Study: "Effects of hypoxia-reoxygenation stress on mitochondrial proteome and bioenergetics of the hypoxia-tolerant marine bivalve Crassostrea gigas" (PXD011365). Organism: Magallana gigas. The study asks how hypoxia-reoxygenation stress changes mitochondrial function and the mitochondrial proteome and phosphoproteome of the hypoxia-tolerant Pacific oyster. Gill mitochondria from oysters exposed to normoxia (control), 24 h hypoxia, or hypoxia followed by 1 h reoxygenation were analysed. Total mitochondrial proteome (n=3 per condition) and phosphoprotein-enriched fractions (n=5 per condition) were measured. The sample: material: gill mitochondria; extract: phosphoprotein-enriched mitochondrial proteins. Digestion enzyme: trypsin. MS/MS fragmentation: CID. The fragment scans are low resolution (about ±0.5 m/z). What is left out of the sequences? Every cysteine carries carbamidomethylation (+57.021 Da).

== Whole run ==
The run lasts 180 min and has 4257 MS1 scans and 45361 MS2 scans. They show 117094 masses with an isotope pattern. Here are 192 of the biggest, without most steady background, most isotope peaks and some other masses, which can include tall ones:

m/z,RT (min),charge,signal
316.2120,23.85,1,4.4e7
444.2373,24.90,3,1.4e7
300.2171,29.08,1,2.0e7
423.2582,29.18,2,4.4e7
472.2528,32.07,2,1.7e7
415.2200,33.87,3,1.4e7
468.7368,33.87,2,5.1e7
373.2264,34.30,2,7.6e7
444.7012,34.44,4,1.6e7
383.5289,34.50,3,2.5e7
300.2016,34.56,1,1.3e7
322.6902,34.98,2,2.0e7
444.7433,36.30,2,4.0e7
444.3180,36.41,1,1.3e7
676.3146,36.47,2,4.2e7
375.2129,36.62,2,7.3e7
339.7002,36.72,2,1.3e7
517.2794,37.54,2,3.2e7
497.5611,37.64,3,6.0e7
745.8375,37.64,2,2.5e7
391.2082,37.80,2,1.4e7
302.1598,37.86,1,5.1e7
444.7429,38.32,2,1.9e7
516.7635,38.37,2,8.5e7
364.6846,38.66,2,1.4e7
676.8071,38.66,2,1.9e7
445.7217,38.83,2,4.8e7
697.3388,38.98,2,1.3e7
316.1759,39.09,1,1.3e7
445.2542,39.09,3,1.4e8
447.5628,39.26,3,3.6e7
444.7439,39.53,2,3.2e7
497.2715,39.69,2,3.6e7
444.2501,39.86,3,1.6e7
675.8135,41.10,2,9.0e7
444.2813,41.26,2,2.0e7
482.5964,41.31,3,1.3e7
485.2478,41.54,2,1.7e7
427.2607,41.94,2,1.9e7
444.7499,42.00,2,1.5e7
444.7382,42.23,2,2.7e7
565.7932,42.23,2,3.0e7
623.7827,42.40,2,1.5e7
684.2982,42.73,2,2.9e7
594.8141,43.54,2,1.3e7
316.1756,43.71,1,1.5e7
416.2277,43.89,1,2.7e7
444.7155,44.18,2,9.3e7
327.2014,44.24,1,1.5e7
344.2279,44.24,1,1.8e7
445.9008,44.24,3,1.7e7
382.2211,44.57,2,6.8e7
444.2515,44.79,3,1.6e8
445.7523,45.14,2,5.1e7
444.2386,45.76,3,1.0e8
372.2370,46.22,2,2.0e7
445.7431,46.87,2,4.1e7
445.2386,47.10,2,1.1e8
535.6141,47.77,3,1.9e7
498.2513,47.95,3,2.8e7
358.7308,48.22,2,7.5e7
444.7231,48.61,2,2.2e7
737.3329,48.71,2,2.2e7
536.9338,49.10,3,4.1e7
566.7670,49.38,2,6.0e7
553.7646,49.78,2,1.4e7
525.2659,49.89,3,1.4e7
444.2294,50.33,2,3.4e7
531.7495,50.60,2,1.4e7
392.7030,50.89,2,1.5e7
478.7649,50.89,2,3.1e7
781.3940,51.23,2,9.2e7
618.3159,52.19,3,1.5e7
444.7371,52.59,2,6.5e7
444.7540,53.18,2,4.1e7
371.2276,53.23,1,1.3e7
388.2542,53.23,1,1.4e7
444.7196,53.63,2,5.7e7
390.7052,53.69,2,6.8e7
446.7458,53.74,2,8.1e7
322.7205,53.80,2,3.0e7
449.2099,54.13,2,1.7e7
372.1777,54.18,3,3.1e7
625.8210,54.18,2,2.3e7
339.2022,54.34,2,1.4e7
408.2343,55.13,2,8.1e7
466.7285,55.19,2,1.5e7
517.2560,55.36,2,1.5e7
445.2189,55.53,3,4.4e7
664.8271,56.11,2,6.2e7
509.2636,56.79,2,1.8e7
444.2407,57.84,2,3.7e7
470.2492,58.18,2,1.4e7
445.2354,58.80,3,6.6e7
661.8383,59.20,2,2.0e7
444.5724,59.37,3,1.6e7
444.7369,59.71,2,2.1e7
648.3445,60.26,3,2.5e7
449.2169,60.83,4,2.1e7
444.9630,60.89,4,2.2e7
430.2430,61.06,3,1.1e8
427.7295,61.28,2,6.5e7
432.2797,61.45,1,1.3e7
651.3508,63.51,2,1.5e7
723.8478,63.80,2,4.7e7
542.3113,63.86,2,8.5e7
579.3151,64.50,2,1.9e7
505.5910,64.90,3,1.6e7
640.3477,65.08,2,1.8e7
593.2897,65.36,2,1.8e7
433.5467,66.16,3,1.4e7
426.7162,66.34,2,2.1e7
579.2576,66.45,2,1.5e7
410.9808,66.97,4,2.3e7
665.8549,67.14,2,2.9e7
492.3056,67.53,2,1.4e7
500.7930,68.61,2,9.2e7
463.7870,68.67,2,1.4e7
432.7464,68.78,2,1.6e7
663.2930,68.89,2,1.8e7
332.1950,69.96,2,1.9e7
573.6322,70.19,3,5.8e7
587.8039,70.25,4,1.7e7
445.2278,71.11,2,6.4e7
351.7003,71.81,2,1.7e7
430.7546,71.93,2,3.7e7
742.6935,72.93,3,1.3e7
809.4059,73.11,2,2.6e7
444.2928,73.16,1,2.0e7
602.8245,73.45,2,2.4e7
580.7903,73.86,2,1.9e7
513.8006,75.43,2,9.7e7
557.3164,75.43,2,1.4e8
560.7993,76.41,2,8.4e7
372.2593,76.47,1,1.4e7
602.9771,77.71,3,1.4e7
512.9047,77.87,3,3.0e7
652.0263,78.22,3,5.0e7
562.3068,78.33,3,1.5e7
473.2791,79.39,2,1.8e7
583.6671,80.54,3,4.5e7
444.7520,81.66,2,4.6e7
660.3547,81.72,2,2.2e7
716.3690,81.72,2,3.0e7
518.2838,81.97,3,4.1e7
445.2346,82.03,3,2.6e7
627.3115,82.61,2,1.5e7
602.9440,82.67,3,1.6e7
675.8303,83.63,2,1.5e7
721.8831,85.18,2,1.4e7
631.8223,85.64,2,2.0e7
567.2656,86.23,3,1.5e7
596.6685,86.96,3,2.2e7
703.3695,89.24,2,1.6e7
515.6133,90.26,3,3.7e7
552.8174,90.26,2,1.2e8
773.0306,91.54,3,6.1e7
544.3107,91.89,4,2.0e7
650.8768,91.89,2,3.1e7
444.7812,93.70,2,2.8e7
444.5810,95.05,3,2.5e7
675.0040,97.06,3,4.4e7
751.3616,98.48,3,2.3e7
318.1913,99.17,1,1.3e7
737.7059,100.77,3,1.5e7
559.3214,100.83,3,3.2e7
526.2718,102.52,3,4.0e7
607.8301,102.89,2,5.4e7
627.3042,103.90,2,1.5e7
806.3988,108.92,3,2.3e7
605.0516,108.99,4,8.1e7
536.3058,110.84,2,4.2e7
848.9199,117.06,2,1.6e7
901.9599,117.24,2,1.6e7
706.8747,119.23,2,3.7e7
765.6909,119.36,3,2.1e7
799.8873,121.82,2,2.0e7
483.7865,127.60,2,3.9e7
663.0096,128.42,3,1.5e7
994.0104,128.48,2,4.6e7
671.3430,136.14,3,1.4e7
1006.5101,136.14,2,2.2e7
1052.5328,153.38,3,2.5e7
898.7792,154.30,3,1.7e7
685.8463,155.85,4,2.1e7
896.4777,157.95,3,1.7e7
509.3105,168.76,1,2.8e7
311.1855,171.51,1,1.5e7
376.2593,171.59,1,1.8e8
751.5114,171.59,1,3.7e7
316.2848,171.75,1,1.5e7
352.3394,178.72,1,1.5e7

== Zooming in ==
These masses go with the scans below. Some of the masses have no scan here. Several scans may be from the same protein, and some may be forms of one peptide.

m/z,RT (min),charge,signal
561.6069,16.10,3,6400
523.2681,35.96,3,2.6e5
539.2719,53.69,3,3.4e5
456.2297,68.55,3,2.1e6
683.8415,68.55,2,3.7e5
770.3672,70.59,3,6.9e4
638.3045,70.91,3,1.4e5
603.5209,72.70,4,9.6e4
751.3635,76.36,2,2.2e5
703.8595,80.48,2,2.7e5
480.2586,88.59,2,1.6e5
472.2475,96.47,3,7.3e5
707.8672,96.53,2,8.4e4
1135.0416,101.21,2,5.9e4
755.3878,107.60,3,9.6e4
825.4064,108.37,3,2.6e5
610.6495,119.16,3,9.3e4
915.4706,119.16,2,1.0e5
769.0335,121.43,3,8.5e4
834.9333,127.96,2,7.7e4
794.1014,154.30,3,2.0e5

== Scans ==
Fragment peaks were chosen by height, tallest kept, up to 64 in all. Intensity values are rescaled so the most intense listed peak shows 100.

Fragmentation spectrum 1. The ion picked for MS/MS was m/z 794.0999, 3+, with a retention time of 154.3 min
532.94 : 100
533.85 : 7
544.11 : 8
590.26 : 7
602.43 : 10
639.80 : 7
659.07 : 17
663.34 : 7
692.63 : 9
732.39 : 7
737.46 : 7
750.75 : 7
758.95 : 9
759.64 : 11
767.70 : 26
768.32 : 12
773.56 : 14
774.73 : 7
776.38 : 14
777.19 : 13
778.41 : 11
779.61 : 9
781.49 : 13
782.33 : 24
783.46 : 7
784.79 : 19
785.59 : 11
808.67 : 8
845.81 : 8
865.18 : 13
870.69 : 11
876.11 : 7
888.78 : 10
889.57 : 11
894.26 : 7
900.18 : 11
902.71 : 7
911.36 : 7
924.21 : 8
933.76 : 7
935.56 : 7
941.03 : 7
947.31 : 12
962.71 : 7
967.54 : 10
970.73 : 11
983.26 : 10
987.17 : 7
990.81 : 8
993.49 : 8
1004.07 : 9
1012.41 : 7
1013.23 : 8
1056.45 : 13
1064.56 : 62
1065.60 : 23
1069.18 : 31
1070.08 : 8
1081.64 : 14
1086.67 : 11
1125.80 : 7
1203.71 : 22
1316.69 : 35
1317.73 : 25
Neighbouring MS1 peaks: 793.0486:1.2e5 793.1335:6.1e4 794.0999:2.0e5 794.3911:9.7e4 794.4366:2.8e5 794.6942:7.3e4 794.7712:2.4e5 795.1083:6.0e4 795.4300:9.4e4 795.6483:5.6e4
Hits:
1. LDLVYNPLGAFLPPPQGQLAEK - strong
Assignments:
773.56 y7
870.69 y8 +P
967.54 y9 +P
1064.56 y10 +P
532.94 y10^2
970.73 y18^2
1056.45 b10
1203.71 b11 +F
602.43 b11^2
1316.69 b12 +L
659.07 b12^2
774.73 y7 iso1
1065.60 y10 iso1
1317.73 b12 iso1

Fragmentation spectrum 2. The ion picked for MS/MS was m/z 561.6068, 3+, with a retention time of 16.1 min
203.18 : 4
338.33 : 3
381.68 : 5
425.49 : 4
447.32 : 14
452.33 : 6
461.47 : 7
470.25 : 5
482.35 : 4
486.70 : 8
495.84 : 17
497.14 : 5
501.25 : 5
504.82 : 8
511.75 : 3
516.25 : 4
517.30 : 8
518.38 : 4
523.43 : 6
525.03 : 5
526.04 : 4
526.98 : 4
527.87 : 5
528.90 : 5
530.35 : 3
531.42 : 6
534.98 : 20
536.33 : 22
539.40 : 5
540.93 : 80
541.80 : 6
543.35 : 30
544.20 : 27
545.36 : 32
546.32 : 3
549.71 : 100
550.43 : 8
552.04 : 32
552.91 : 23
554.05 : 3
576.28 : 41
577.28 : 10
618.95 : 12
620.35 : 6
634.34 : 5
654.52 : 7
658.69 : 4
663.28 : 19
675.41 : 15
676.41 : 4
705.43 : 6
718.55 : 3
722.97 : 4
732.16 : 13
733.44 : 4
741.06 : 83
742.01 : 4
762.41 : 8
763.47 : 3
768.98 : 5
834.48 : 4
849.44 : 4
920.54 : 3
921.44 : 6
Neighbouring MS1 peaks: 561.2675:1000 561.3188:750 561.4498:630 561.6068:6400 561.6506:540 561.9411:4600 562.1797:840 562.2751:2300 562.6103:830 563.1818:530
Hits:
1. TTADKSETSSVEAQTK - very strong
Assignments:
447.32 y4
576.28 y5 +E
675.41 y6 +V
762.41 y7 +S
849.44 y8 +S
741.06 y14^2
203.18 b2 +TT
517.30 b5 +ADK
733.44 b7 +SE
834.48 b8 +T
921.44 b9 +S
504.82 b10^2 +S
618.95 b12^2 +VE
654.52 b13^2 +A
718.55 b14^2 +Q
768.98 b15^2 +T
495.84 b10-H2O^2
545.36 b11-H2O^2
577.28 y5 iso1
676.41 y6 iso1
763.47 y7 iso1

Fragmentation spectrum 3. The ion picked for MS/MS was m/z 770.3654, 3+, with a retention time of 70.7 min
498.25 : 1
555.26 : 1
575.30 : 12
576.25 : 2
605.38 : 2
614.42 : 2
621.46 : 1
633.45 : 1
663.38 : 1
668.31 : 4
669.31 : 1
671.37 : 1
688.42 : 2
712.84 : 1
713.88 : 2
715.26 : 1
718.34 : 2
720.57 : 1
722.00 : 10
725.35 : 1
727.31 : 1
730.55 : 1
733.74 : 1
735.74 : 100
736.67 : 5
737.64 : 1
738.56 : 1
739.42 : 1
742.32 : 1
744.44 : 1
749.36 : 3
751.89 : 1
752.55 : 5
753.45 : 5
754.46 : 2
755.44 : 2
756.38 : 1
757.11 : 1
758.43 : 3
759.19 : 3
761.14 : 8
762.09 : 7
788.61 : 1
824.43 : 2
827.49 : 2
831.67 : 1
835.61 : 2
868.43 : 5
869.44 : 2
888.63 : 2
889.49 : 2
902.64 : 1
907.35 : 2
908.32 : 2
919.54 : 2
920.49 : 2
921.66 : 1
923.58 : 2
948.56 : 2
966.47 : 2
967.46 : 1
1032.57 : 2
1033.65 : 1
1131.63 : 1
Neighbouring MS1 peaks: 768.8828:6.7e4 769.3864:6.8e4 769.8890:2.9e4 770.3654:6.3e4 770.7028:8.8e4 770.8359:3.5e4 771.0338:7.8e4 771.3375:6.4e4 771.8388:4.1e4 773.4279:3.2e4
Hits: unassigned

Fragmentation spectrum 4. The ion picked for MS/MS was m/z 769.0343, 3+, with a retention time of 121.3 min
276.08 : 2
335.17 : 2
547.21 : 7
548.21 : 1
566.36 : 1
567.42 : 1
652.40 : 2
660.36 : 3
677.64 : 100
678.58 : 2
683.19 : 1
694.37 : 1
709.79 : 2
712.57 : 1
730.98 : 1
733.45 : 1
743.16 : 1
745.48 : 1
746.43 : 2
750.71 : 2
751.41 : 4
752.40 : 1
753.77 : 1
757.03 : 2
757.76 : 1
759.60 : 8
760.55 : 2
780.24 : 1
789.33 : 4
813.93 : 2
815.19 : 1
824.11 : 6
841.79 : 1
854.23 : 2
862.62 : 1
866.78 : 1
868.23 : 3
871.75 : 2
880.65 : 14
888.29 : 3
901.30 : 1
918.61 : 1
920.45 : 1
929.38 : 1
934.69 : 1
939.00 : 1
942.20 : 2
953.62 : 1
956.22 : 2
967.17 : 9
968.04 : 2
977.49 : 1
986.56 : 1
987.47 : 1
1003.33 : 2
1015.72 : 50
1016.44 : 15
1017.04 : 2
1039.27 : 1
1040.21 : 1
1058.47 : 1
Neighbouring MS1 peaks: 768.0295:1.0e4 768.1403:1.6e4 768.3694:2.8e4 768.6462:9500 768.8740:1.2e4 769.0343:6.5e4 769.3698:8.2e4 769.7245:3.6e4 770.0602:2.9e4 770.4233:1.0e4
Hits: no peptide assigned

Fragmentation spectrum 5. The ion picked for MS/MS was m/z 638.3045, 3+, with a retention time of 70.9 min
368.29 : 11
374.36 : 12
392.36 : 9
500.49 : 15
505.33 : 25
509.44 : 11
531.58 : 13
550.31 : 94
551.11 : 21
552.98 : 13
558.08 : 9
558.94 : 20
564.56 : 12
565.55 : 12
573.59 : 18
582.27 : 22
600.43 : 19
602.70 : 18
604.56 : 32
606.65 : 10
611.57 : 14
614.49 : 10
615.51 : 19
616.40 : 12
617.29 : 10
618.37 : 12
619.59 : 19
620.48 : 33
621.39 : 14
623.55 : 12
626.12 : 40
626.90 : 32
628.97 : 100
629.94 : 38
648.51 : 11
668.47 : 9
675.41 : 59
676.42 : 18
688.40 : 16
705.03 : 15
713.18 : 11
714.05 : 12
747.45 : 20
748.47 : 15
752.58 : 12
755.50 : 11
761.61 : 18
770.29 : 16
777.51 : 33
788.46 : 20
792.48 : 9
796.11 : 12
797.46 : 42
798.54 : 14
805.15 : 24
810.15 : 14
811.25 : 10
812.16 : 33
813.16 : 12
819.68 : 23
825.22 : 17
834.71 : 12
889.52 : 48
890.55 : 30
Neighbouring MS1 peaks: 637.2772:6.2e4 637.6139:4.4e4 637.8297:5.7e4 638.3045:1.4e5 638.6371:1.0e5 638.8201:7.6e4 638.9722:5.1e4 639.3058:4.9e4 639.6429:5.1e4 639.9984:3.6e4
Hits:
1. KNDSQDPMTVYEISSAK - strong
Assignments:
392.36 y4
505.33 y5 +I
797.46 y7 +YE
688.40 b6
509.44 b9^2 +PMT
558.94 b10^2 +V
705.03 b12^2 +YE
761.61 b13^2 +I
805.15 b14^2 +S
798.54 y7 iso1

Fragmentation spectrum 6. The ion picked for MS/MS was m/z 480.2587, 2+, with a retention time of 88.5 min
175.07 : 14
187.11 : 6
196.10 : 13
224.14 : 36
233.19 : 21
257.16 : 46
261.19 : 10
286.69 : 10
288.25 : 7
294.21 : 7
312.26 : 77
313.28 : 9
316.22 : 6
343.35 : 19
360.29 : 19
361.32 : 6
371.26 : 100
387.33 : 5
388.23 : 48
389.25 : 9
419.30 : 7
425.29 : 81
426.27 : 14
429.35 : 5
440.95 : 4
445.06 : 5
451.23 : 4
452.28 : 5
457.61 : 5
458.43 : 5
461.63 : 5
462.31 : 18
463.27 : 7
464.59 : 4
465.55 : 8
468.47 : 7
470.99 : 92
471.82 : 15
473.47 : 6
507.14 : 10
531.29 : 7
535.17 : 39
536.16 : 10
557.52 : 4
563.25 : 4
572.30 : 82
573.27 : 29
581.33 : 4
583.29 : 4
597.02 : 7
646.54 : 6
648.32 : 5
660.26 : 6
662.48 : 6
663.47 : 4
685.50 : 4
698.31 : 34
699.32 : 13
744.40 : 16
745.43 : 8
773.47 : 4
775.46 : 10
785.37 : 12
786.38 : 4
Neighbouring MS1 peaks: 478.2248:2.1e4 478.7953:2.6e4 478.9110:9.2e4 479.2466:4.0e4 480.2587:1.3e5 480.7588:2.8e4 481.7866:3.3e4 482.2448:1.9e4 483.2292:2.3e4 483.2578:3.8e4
Hits:
1. [Gln->pyro-Glu]-QYIFIHR - strong
Assignments:
175.07 y1 +R
312.26 y2 +H
425.29 y3 +I
572.30 y4 +F
286.69 y4^2
685.50 y5 +I
343.35 y5^2
388.23 b3 +[Gln->pyro-Glu]-QYI
535.17 b4 +F
648.32 b5 +I
785.37 b6 +H
294.21 y2-H2O
257.16 b2-H2O
360.29 a3
470.99 precursor-H2O^2
389.25 b3 iso1
426.27 y3 iso1
536.16 b4 iso1
573.27 y4 iso1
786.38 b6 iso1

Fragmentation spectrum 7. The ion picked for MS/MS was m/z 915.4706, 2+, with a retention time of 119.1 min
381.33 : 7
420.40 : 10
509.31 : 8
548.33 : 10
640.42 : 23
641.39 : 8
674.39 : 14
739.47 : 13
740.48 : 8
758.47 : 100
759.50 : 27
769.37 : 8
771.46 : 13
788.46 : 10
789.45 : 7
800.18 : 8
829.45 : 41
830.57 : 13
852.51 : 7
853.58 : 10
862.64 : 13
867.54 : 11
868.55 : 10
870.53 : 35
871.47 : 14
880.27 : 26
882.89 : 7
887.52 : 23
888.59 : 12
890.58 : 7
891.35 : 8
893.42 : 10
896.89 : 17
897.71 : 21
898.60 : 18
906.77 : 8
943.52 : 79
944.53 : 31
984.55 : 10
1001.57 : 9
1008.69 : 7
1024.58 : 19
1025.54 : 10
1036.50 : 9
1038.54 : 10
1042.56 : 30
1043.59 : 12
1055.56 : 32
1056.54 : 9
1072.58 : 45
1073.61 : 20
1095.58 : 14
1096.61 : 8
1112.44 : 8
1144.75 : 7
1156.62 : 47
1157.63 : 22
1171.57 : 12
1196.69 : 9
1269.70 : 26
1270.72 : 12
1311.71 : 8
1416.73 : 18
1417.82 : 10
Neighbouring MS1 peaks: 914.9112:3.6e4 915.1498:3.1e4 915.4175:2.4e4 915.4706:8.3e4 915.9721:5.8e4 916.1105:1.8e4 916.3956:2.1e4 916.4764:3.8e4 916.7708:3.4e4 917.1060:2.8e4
Hits:
1. GENIFLNVNAPLQMGGR - very strong
Assignments:
548.33 y5
758.47 y7 +PL
829.45 y8 +A
943.52 y9 +N
1042.56 y10 +V
1156.62 y11 +N
1269.70 y12 +L
1416.73 y13 +F
674.39 b6
788.46 b7 +N
887.52 b8 +V
1001.57 b9 +N
1072.58 b10 +A
1024.58 y10-H2O
771.46 b7-NH3
984.55 b9-NH3
1055.56 b10-NH3
759.50 y7 iso1
830.57 y8 iso1
888.59 b8 iso1
944.53 y9 iso1
1043.59 y10 iso1
1056.54 b10-NH3 iso1
1073.61 b10 iso1
1157.63 y11 iso1
1270.72 y12 iso1
1417.82 y13 iso1

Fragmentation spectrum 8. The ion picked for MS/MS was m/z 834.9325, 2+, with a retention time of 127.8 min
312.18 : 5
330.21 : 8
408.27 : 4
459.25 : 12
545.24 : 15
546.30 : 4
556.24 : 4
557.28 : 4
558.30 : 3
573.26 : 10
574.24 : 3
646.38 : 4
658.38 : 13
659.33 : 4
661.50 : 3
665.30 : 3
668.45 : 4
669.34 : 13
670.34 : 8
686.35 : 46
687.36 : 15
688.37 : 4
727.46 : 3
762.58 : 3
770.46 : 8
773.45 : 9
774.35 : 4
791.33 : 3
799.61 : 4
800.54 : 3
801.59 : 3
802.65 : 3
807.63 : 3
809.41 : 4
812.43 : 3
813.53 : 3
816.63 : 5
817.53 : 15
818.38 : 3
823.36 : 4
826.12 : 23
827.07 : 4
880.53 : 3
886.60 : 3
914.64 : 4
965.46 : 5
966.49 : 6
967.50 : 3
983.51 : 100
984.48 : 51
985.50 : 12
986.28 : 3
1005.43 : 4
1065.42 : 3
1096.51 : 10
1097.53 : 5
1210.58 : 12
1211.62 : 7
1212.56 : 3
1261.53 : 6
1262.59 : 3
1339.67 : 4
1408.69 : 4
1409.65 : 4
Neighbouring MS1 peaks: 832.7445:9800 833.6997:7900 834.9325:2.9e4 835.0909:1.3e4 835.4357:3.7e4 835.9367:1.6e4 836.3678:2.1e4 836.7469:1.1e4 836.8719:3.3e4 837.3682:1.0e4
Hits:
1. [Acetyl]-SSLENLPIDIHFNK - very strong
Assignments:
408.27 y3 +FNK
545.24 y4 +H
658.38 y5 +I
773.45 y6 +D
886.60 y7 +I
983.51 y8 +P
1096.51 y9 +L
1210.58 y10 +N
1339.67 y11 +E
770.46 y13^2 +SL
330.21 b3 +[Acetyl]-SSL
459.25 b4 +E
573.26 b5 +N
686.35 b6 +L
1261.53 b11
1408.69 b12 +F
965.46 y8-H2O
966.49 y8-NH3
312.18 b3-H2O
556.24 b5-NH3
668.45 b6-H2O
669.34 b6-NH3
826.12 precursor-H2O^2
546.30 y4 iso1
574.24 b5 iso1
659.33 y5 iso1
687.36 b6 iso1
774.35 y6 iso1
967.50 y8-NH3 iso1
984.48 y8 iso1
1097.53 y9 iso1
1211.62 y10 iso1
1262.59 b11 iso1
1409.65 b12 iso1

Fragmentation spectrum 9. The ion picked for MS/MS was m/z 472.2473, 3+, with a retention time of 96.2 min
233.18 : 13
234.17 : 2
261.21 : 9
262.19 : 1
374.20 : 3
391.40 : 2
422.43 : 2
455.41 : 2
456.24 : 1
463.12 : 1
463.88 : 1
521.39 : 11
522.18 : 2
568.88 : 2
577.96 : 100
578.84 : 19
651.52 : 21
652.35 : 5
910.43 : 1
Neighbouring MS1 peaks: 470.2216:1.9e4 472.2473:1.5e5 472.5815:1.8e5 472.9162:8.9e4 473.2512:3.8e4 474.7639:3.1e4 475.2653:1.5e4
Hits:
1. LFLMEYDDIKK - very strong
Assignments:
391.40 y6^2
910.43 y7 +E
521.39 y8^2 +M
577.96 y9^2 +L
651.52 y10^2 +F
261.21 b2 +LF
374.20 b3 +L
233.18 a2

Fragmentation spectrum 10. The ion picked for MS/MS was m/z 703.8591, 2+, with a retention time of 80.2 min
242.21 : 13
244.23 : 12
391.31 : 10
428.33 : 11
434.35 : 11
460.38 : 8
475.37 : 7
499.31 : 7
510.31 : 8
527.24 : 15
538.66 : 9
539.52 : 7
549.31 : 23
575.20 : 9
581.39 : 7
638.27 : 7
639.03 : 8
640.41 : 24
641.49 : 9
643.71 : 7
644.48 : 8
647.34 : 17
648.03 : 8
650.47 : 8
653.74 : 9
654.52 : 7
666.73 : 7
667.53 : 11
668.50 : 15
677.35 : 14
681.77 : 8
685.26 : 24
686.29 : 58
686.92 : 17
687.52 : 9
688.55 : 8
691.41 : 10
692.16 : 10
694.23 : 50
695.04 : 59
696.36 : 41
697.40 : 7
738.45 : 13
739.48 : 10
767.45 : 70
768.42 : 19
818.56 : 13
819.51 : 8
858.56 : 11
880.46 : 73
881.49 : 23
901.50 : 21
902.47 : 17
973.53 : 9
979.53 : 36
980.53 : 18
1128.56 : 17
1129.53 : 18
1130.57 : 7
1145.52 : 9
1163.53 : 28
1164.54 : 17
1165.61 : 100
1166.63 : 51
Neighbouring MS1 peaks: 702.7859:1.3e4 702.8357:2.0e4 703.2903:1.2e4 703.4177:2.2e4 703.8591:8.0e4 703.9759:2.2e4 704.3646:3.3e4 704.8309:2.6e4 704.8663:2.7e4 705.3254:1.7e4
Hits:
1. IQGEVLAFDEGTK - very strong
Assignments:
434.35 y4
549.31 y5 +D
696.36 y6 +F
767.45 y7 +A
880.46 y8 +L
979.53 y9 +V
1165.61 y11 +GE
647.34 y12^2 +Q
242.21 b2 +IQ
428.33 b4 +GE
527.24 b5 +V
640.41 b6 +L
858.56 b8 +AF
973.53 b9 +D
638.27 y12-H2O^2
510.31 b5-NH3
499.31 a5
695.04 precursor-H2O^2
641.49 b6 iso1
697.40 y6 iso1
768.42 y7 iso1
881.49 y8 iso1
980.53 y9 iso1
1166.63 y11 iso1

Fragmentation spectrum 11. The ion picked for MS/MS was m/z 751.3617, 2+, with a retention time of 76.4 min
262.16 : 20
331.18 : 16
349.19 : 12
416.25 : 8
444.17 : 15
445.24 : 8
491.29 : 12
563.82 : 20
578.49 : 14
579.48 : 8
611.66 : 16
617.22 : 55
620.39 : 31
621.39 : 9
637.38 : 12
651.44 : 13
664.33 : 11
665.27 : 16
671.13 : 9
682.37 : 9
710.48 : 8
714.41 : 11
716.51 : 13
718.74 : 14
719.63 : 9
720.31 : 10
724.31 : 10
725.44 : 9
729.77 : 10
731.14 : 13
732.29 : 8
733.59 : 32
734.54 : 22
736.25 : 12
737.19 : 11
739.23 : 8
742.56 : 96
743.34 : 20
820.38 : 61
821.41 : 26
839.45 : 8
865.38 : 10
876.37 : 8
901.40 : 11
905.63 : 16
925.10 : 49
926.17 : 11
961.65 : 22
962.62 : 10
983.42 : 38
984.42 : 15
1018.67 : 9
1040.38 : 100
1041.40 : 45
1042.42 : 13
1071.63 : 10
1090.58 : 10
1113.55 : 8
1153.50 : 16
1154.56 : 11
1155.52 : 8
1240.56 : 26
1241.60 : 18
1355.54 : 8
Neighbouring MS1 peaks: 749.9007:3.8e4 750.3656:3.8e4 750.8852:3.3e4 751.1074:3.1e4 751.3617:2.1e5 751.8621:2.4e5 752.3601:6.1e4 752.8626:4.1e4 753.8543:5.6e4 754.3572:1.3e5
Hits:
1. FNSLGYAEESSGLK - very strong
Assignments:
491.29 y5
620.39 y6 +E
820.38 y8 +AE
983.42 y9 +Y
1040.38 y10 +G
1153.50 y11 +L
1240.56 y12 +S
262.16 b2 +FN
349.19 b3 +S
682.37 b6 +LGY
1355.54 b13
331.18 b3-H2O
444.17 b4-H2O
664.33 b6-H2O
665.27 b6-NH3
736.25 b7-NH3
865.38 b8-NH3
742.56 precursor-H2O^2
621.39 y6 iso1
821.41 y8 iso1
984.42 y9 iso1
1041.40 y10 iso1
1154.56 y11 iso1
1241.60 y12 iso1

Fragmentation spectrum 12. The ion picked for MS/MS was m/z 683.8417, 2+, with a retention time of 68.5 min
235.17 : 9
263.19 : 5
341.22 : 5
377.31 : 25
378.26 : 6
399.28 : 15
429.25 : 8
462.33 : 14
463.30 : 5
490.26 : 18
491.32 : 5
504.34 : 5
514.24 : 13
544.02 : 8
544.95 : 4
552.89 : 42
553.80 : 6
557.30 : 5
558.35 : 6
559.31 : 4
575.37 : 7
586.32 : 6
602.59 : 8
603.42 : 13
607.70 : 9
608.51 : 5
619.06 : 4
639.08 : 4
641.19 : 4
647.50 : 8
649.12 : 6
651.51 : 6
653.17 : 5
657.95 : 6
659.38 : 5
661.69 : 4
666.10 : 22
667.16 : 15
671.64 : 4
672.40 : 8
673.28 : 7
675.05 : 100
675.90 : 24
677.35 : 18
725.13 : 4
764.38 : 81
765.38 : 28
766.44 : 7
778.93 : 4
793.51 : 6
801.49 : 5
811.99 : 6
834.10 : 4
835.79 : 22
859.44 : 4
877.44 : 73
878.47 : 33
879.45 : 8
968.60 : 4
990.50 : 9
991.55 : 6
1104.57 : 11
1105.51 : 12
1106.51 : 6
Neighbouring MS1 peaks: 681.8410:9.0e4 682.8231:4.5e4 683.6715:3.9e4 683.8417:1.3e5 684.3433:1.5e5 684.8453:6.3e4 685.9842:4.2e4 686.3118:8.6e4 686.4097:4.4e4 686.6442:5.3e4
Hits:
1. YVNILSYDHSR - very strong
Assignments:
399.28 y3 +HSR
514.24 y4 +D
677.35 y5 +Y
764.38 y6 +S
877.44 y7 +L
990.50 y8 +I
1104.57 y9 +N
552.89 y9^2
263.19 b2 +YV
377.31 b3 +N
490.26 b4 +I
603.42 b5 +L
968.60 b8 +SYD
1105.51 b9 +H
659.38 y5-H2O
859.44 y7-H2O
586.32 b5-NH3
672.40 b6-H2O
235.17 a2
462.33 a4
575.37 a5
675.05 precursor-H2O^2
378.26 b3 iso1
491.32 b4 iso1
765.38 y6 iso1
878.47 y7 iso1
991.55 y8 iso1
1106.51 b9 iso1

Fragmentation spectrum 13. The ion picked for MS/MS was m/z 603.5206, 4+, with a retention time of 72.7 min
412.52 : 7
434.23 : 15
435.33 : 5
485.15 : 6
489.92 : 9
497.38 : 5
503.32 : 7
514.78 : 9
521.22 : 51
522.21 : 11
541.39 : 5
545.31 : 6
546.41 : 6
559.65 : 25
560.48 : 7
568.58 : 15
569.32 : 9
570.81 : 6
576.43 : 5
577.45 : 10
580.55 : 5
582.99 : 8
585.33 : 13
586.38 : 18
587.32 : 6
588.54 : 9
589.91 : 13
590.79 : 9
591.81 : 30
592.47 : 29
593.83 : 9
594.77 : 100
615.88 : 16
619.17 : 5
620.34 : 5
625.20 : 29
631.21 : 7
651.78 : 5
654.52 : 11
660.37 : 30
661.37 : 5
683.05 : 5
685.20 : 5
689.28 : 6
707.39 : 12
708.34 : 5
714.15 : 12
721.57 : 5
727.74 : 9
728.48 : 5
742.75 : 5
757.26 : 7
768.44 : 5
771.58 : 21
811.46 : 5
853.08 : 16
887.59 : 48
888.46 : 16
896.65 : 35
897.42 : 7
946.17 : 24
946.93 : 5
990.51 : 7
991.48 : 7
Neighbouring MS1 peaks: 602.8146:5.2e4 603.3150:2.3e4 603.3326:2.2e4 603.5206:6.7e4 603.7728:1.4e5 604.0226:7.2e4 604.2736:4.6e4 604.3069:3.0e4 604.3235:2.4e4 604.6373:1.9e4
Hits:
1. WQKDDLENNHNFYSVSSDGR - very strong
Assignments:
434.23 y4
521.22 y5 +S
707.39 y7 +SV
771.58 b12^2
853.08 b13^2 +Y
896.65 b14^2 +S
946.17 b15^2 +V
503.32 y5-H2O
768.44 b6-H2O
887.59 b14-H2O^2
435.33 y4 iso1
522.21 y5 iso1
708.34 y7 iso1

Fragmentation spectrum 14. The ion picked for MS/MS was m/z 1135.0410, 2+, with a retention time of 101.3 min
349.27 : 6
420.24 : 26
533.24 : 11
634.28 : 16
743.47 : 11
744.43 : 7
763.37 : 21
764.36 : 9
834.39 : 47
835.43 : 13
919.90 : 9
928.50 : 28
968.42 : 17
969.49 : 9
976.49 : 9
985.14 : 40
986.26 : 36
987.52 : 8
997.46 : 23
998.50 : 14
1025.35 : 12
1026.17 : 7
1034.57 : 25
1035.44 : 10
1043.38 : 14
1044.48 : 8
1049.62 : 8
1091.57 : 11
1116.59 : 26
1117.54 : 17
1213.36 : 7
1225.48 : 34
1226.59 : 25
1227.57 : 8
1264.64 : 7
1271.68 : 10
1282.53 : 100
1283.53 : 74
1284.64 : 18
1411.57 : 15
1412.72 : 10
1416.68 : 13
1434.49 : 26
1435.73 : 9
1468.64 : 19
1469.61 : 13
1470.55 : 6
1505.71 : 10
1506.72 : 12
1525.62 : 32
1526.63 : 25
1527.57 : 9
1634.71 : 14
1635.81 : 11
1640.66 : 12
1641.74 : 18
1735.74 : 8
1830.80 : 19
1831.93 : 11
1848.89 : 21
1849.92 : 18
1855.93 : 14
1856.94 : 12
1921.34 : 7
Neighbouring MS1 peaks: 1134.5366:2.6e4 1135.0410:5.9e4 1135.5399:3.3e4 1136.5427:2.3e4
Hits:
1. SIVLSQDGGEGPMYAETIADSK via the M+1 peak - very strong
Assignments:
349.27 y3 +DSK
420.24 y4 +A
533.24 y5 +I
634.28 y6 +T
763.37 y7 +E
834.39 y8 +A
997.46 y9 +Y
1225.48 y11 +PM
1282.53 y12 +G
1411.57 y13 +E
1468.64 y14 +G
1525.62 y15 +G
1640.66 y16 +D
928.50 y18^2 +SQ
985.14 y19^2 +L
1034.57 y20^2 +V
743.47 b7
1043.38 b11
1271.68 b13 +PM
1434.49 b14 +Y
1505.71 b15 +A
1634.71 b16 +E
1735.74 b17 +T
1848.89 b18 +I
1264.64 y12-H2O
968.42 b10-H2O
1416.68 b14-H2O
1830.80 b18-H2O
1025.35 b11-H2O or y20-H2O^2
764.36 y7 iso1
835.43 y8 iso1
998.50 y9 iso1
1044.48 b11 iso1
1226.59 y11 iso1
1283.53 y12 iso1
1412.72 y13 iso1
1469.61 y14 iso1
1526.63 y15 iso1
1635.81 b16 iso1
1831.93 b18-H2O iso1
1849.92 b18 iso1

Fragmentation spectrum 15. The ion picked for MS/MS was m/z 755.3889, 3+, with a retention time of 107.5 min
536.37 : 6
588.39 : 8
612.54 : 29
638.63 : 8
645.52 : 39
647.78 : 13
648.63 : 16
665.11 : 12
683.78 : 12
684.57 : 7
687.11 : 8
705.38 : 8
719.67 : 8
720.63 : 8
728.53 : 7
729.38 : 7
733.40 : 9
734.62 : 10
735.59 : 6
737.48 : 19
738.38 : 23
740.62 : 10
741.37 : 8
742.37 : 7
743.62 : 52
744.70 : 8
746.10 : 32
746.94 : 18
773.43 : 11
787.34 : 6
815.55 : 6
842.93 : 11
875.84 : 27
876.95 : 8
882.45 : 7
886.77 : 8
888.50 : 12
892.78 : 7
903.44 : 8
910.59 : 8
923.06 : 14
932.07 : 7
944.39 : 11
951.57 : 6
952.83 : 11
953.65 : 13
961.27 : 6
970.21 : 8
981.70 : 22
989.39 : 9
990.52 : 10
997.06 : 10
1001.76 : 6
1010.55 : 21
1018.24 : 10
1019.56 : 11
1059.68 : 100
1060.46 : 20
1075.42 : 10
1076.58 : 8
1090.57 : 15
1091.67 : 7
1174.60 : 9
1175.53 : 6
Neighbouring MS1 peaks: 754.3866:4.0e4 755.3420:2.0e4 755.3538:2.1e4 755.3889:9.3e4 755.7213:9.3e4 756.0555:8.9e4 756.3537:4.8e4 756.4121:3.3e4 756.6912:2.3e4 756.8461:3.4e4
Hits:
1. LLVYDEPNMVTTDGQSVVGVK - strong
Assignments:
588.39 y6
773.43 y8 +GQ
989.39 y10 +TD
1090.57 y11 +T
970.21 y18^2
1019.56 y19^2 +V
733.40 b6
944.39 b8 +PN
1075.42 b9 +M
1174.60 b10 +V
746.10 b13^2 +TTD
882.45 b16^2 +GQS
932.07 b17^2 +V
981.70 b18^2 +V
1059.68 b20^2 +GV
737.48 b13-H2O^2
923.06 b17-H2O^2
888.50 y9 or y17^2
1076.58 b9 iso1
1091.67 y11 iso1
1175.53 b10 iso1

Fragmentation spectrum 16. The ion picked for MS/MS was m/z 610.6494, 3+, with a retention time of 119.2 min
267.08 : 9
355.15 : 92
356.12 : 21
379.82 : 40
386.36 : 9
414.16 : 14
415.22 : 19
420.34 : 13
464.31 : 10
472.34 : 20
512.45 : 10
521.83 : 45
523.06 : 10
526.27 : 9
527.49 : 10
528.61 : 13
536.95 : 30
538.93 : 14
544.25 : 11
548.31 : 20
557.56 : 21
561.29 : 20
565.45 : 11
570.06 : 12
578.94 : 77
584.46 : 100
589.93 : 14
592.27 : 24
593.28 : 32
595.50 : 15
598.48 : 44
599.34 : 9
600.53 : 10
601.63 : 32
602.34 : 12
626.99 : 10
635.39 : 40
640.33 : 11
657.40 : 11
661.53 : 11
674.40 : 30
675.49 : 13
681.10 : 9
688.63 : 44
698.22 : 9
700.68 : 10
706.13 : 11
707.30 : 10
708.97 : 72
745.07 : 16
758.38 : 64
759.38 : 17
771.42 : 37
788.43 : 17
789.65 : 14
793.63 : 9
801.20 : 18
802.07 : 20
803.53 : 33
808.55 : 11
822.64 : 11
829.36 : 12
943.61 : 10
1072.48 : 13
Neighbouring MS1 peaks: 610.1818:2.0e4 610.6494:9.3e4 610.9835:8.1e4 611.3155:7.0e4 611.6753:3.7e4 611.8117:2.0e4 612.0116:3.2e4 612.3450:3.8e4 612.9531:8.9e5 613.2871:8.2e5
The same neutral mass as scan 7, in a different charge state and at about the same time. Recurring here: that scan's b6, b7, b10, y5, y7, y8 and y9.
Hits:
1. GENIFLNVNAPLQMGGR - very strong
Assignments:
420.34 y4
548.31 y5 +Q
661.53 y6 +L
758.38 y7 +P
379.82 y7^2
829.36 y8 +A
415.22 y8^2
943.61 y9 +N
472.34 y9^2
521.83 y10^2 +V
578.94 y11^2 +N
635.39 y12^2 +L
708.97 y13^2 +F
822.64 y15^2 +NI
414.16 b4
561.29 b5 +F
674.40 b6 +L
788.43 b7 +N
1072.48 b10 +VNA
536.95 b10^2
706.13 b13^2 +PLQ
771.42 b14^2 +M
544.25 b5-NH3
657.40 b6-NH3
675.49 b6 iso1
759.38 y7 iso1

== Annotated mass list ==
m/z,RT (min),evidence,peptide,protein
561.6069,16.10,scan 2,TTADKSETSSVEAQTK,"Dynein intermediate chain 2, ciliary (K1QC81)"
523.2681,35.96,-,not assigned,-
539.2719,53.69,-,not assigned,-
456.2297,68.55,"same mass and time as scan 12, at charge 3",YVNILSYDHSR,protein-tyrosine-phosphatase (A0A8W8J8L1)
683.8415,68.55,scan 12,YVNILSYDHSR,protein-tyrosine-phosphatase (A0A8W8J8L1)
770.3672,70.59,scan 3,not assigned,-
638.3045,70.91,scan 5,KNDSQDPMTVYEISSAK,Uncharacterized protein (A0A8W8NIP4)
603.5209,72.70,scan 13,WQKDDLENNHNFYSVSSDGR,"Dynein intermediate chain 2, ciliary (K1QC81)"
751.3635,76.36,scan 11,FNSLGYAEESSGLK,Uncharacterized protein (A0A8W8NIP4)
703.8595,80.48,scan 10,IQGEVLAFDEGTK,AD domain-containing protein (A0A8W8MDF9)
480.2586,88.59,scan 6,[Gln->pyro-Glu]-QYIFIHR,protein-tyrosine-phosphatase (A0A8W8J8L1)
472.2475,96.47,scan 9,LFLMEYDDIKK,protein-tyrosine-phosphatase (A0A8W8J8L1)
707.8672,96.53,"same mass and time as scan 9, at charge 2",LFLMEYDDIKK,protein-tyrosine-phosphatase (A0A8W8J8L1)
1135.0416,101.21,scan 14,SIVLSQDGGEGPMYAETIADSK via the M+1 peak,Neural-cadherin (A0A8W8KI15)
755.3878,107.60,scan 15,LLVYDEPNMVTTDGQSVVGVK,Neural-cadherin (A0A8W8KI15)
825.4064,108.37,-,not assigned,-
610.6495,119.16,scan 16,GENIFLNVNAPLQMGGR,Neural-cadherin (A0A8W8KI15)
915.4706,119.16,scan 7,GENIFLNVNAPLQMGGR,Neural-cadherin (A0A8W8KI15)
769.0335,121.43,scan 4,not assigned,-
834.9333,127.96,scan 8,[Acetyl]-SSLENLPIDIHFNK,CDK5 regulatory subunit-associated protein 3 (K1PYW7)
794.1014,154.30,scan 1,LDLVYNPLGAFLPPPQGQLAEK,Uncharacterized protein (A0A8W8NIP4)

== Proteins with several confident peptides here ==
- Scans 1, 5 and 11: 3 peptides of Uncharacterized protein (A0A8W8NIP4, Magallana gigas). These scans cover residues 287-322 and 407-423 of its 446 residues.
- Scans 2 and 13: 2 peptides of Dynein intermediate chain 2, ciliary (CGI_10009931, K1QC81, Magallana gigas). These scans cover residues 464-483 and 598-613 of its 776 residues.
- Scans 6, 9 and 12: 3 peptides of protein-tyrosine-phosphatase (A0A8W8J8L1, Magallana gigas). These scans cover residues 844-854, 879-889 and 1105-1111 of its 1181 residues.
- Scans 7, 14, 15 and 16: 3 peptides of Neural-cadherin (A0A8W8KI15, Magallana gigas). These scans cover residues 1067-1087, 1280-1296 and 1489-1510 of its 1857 residues.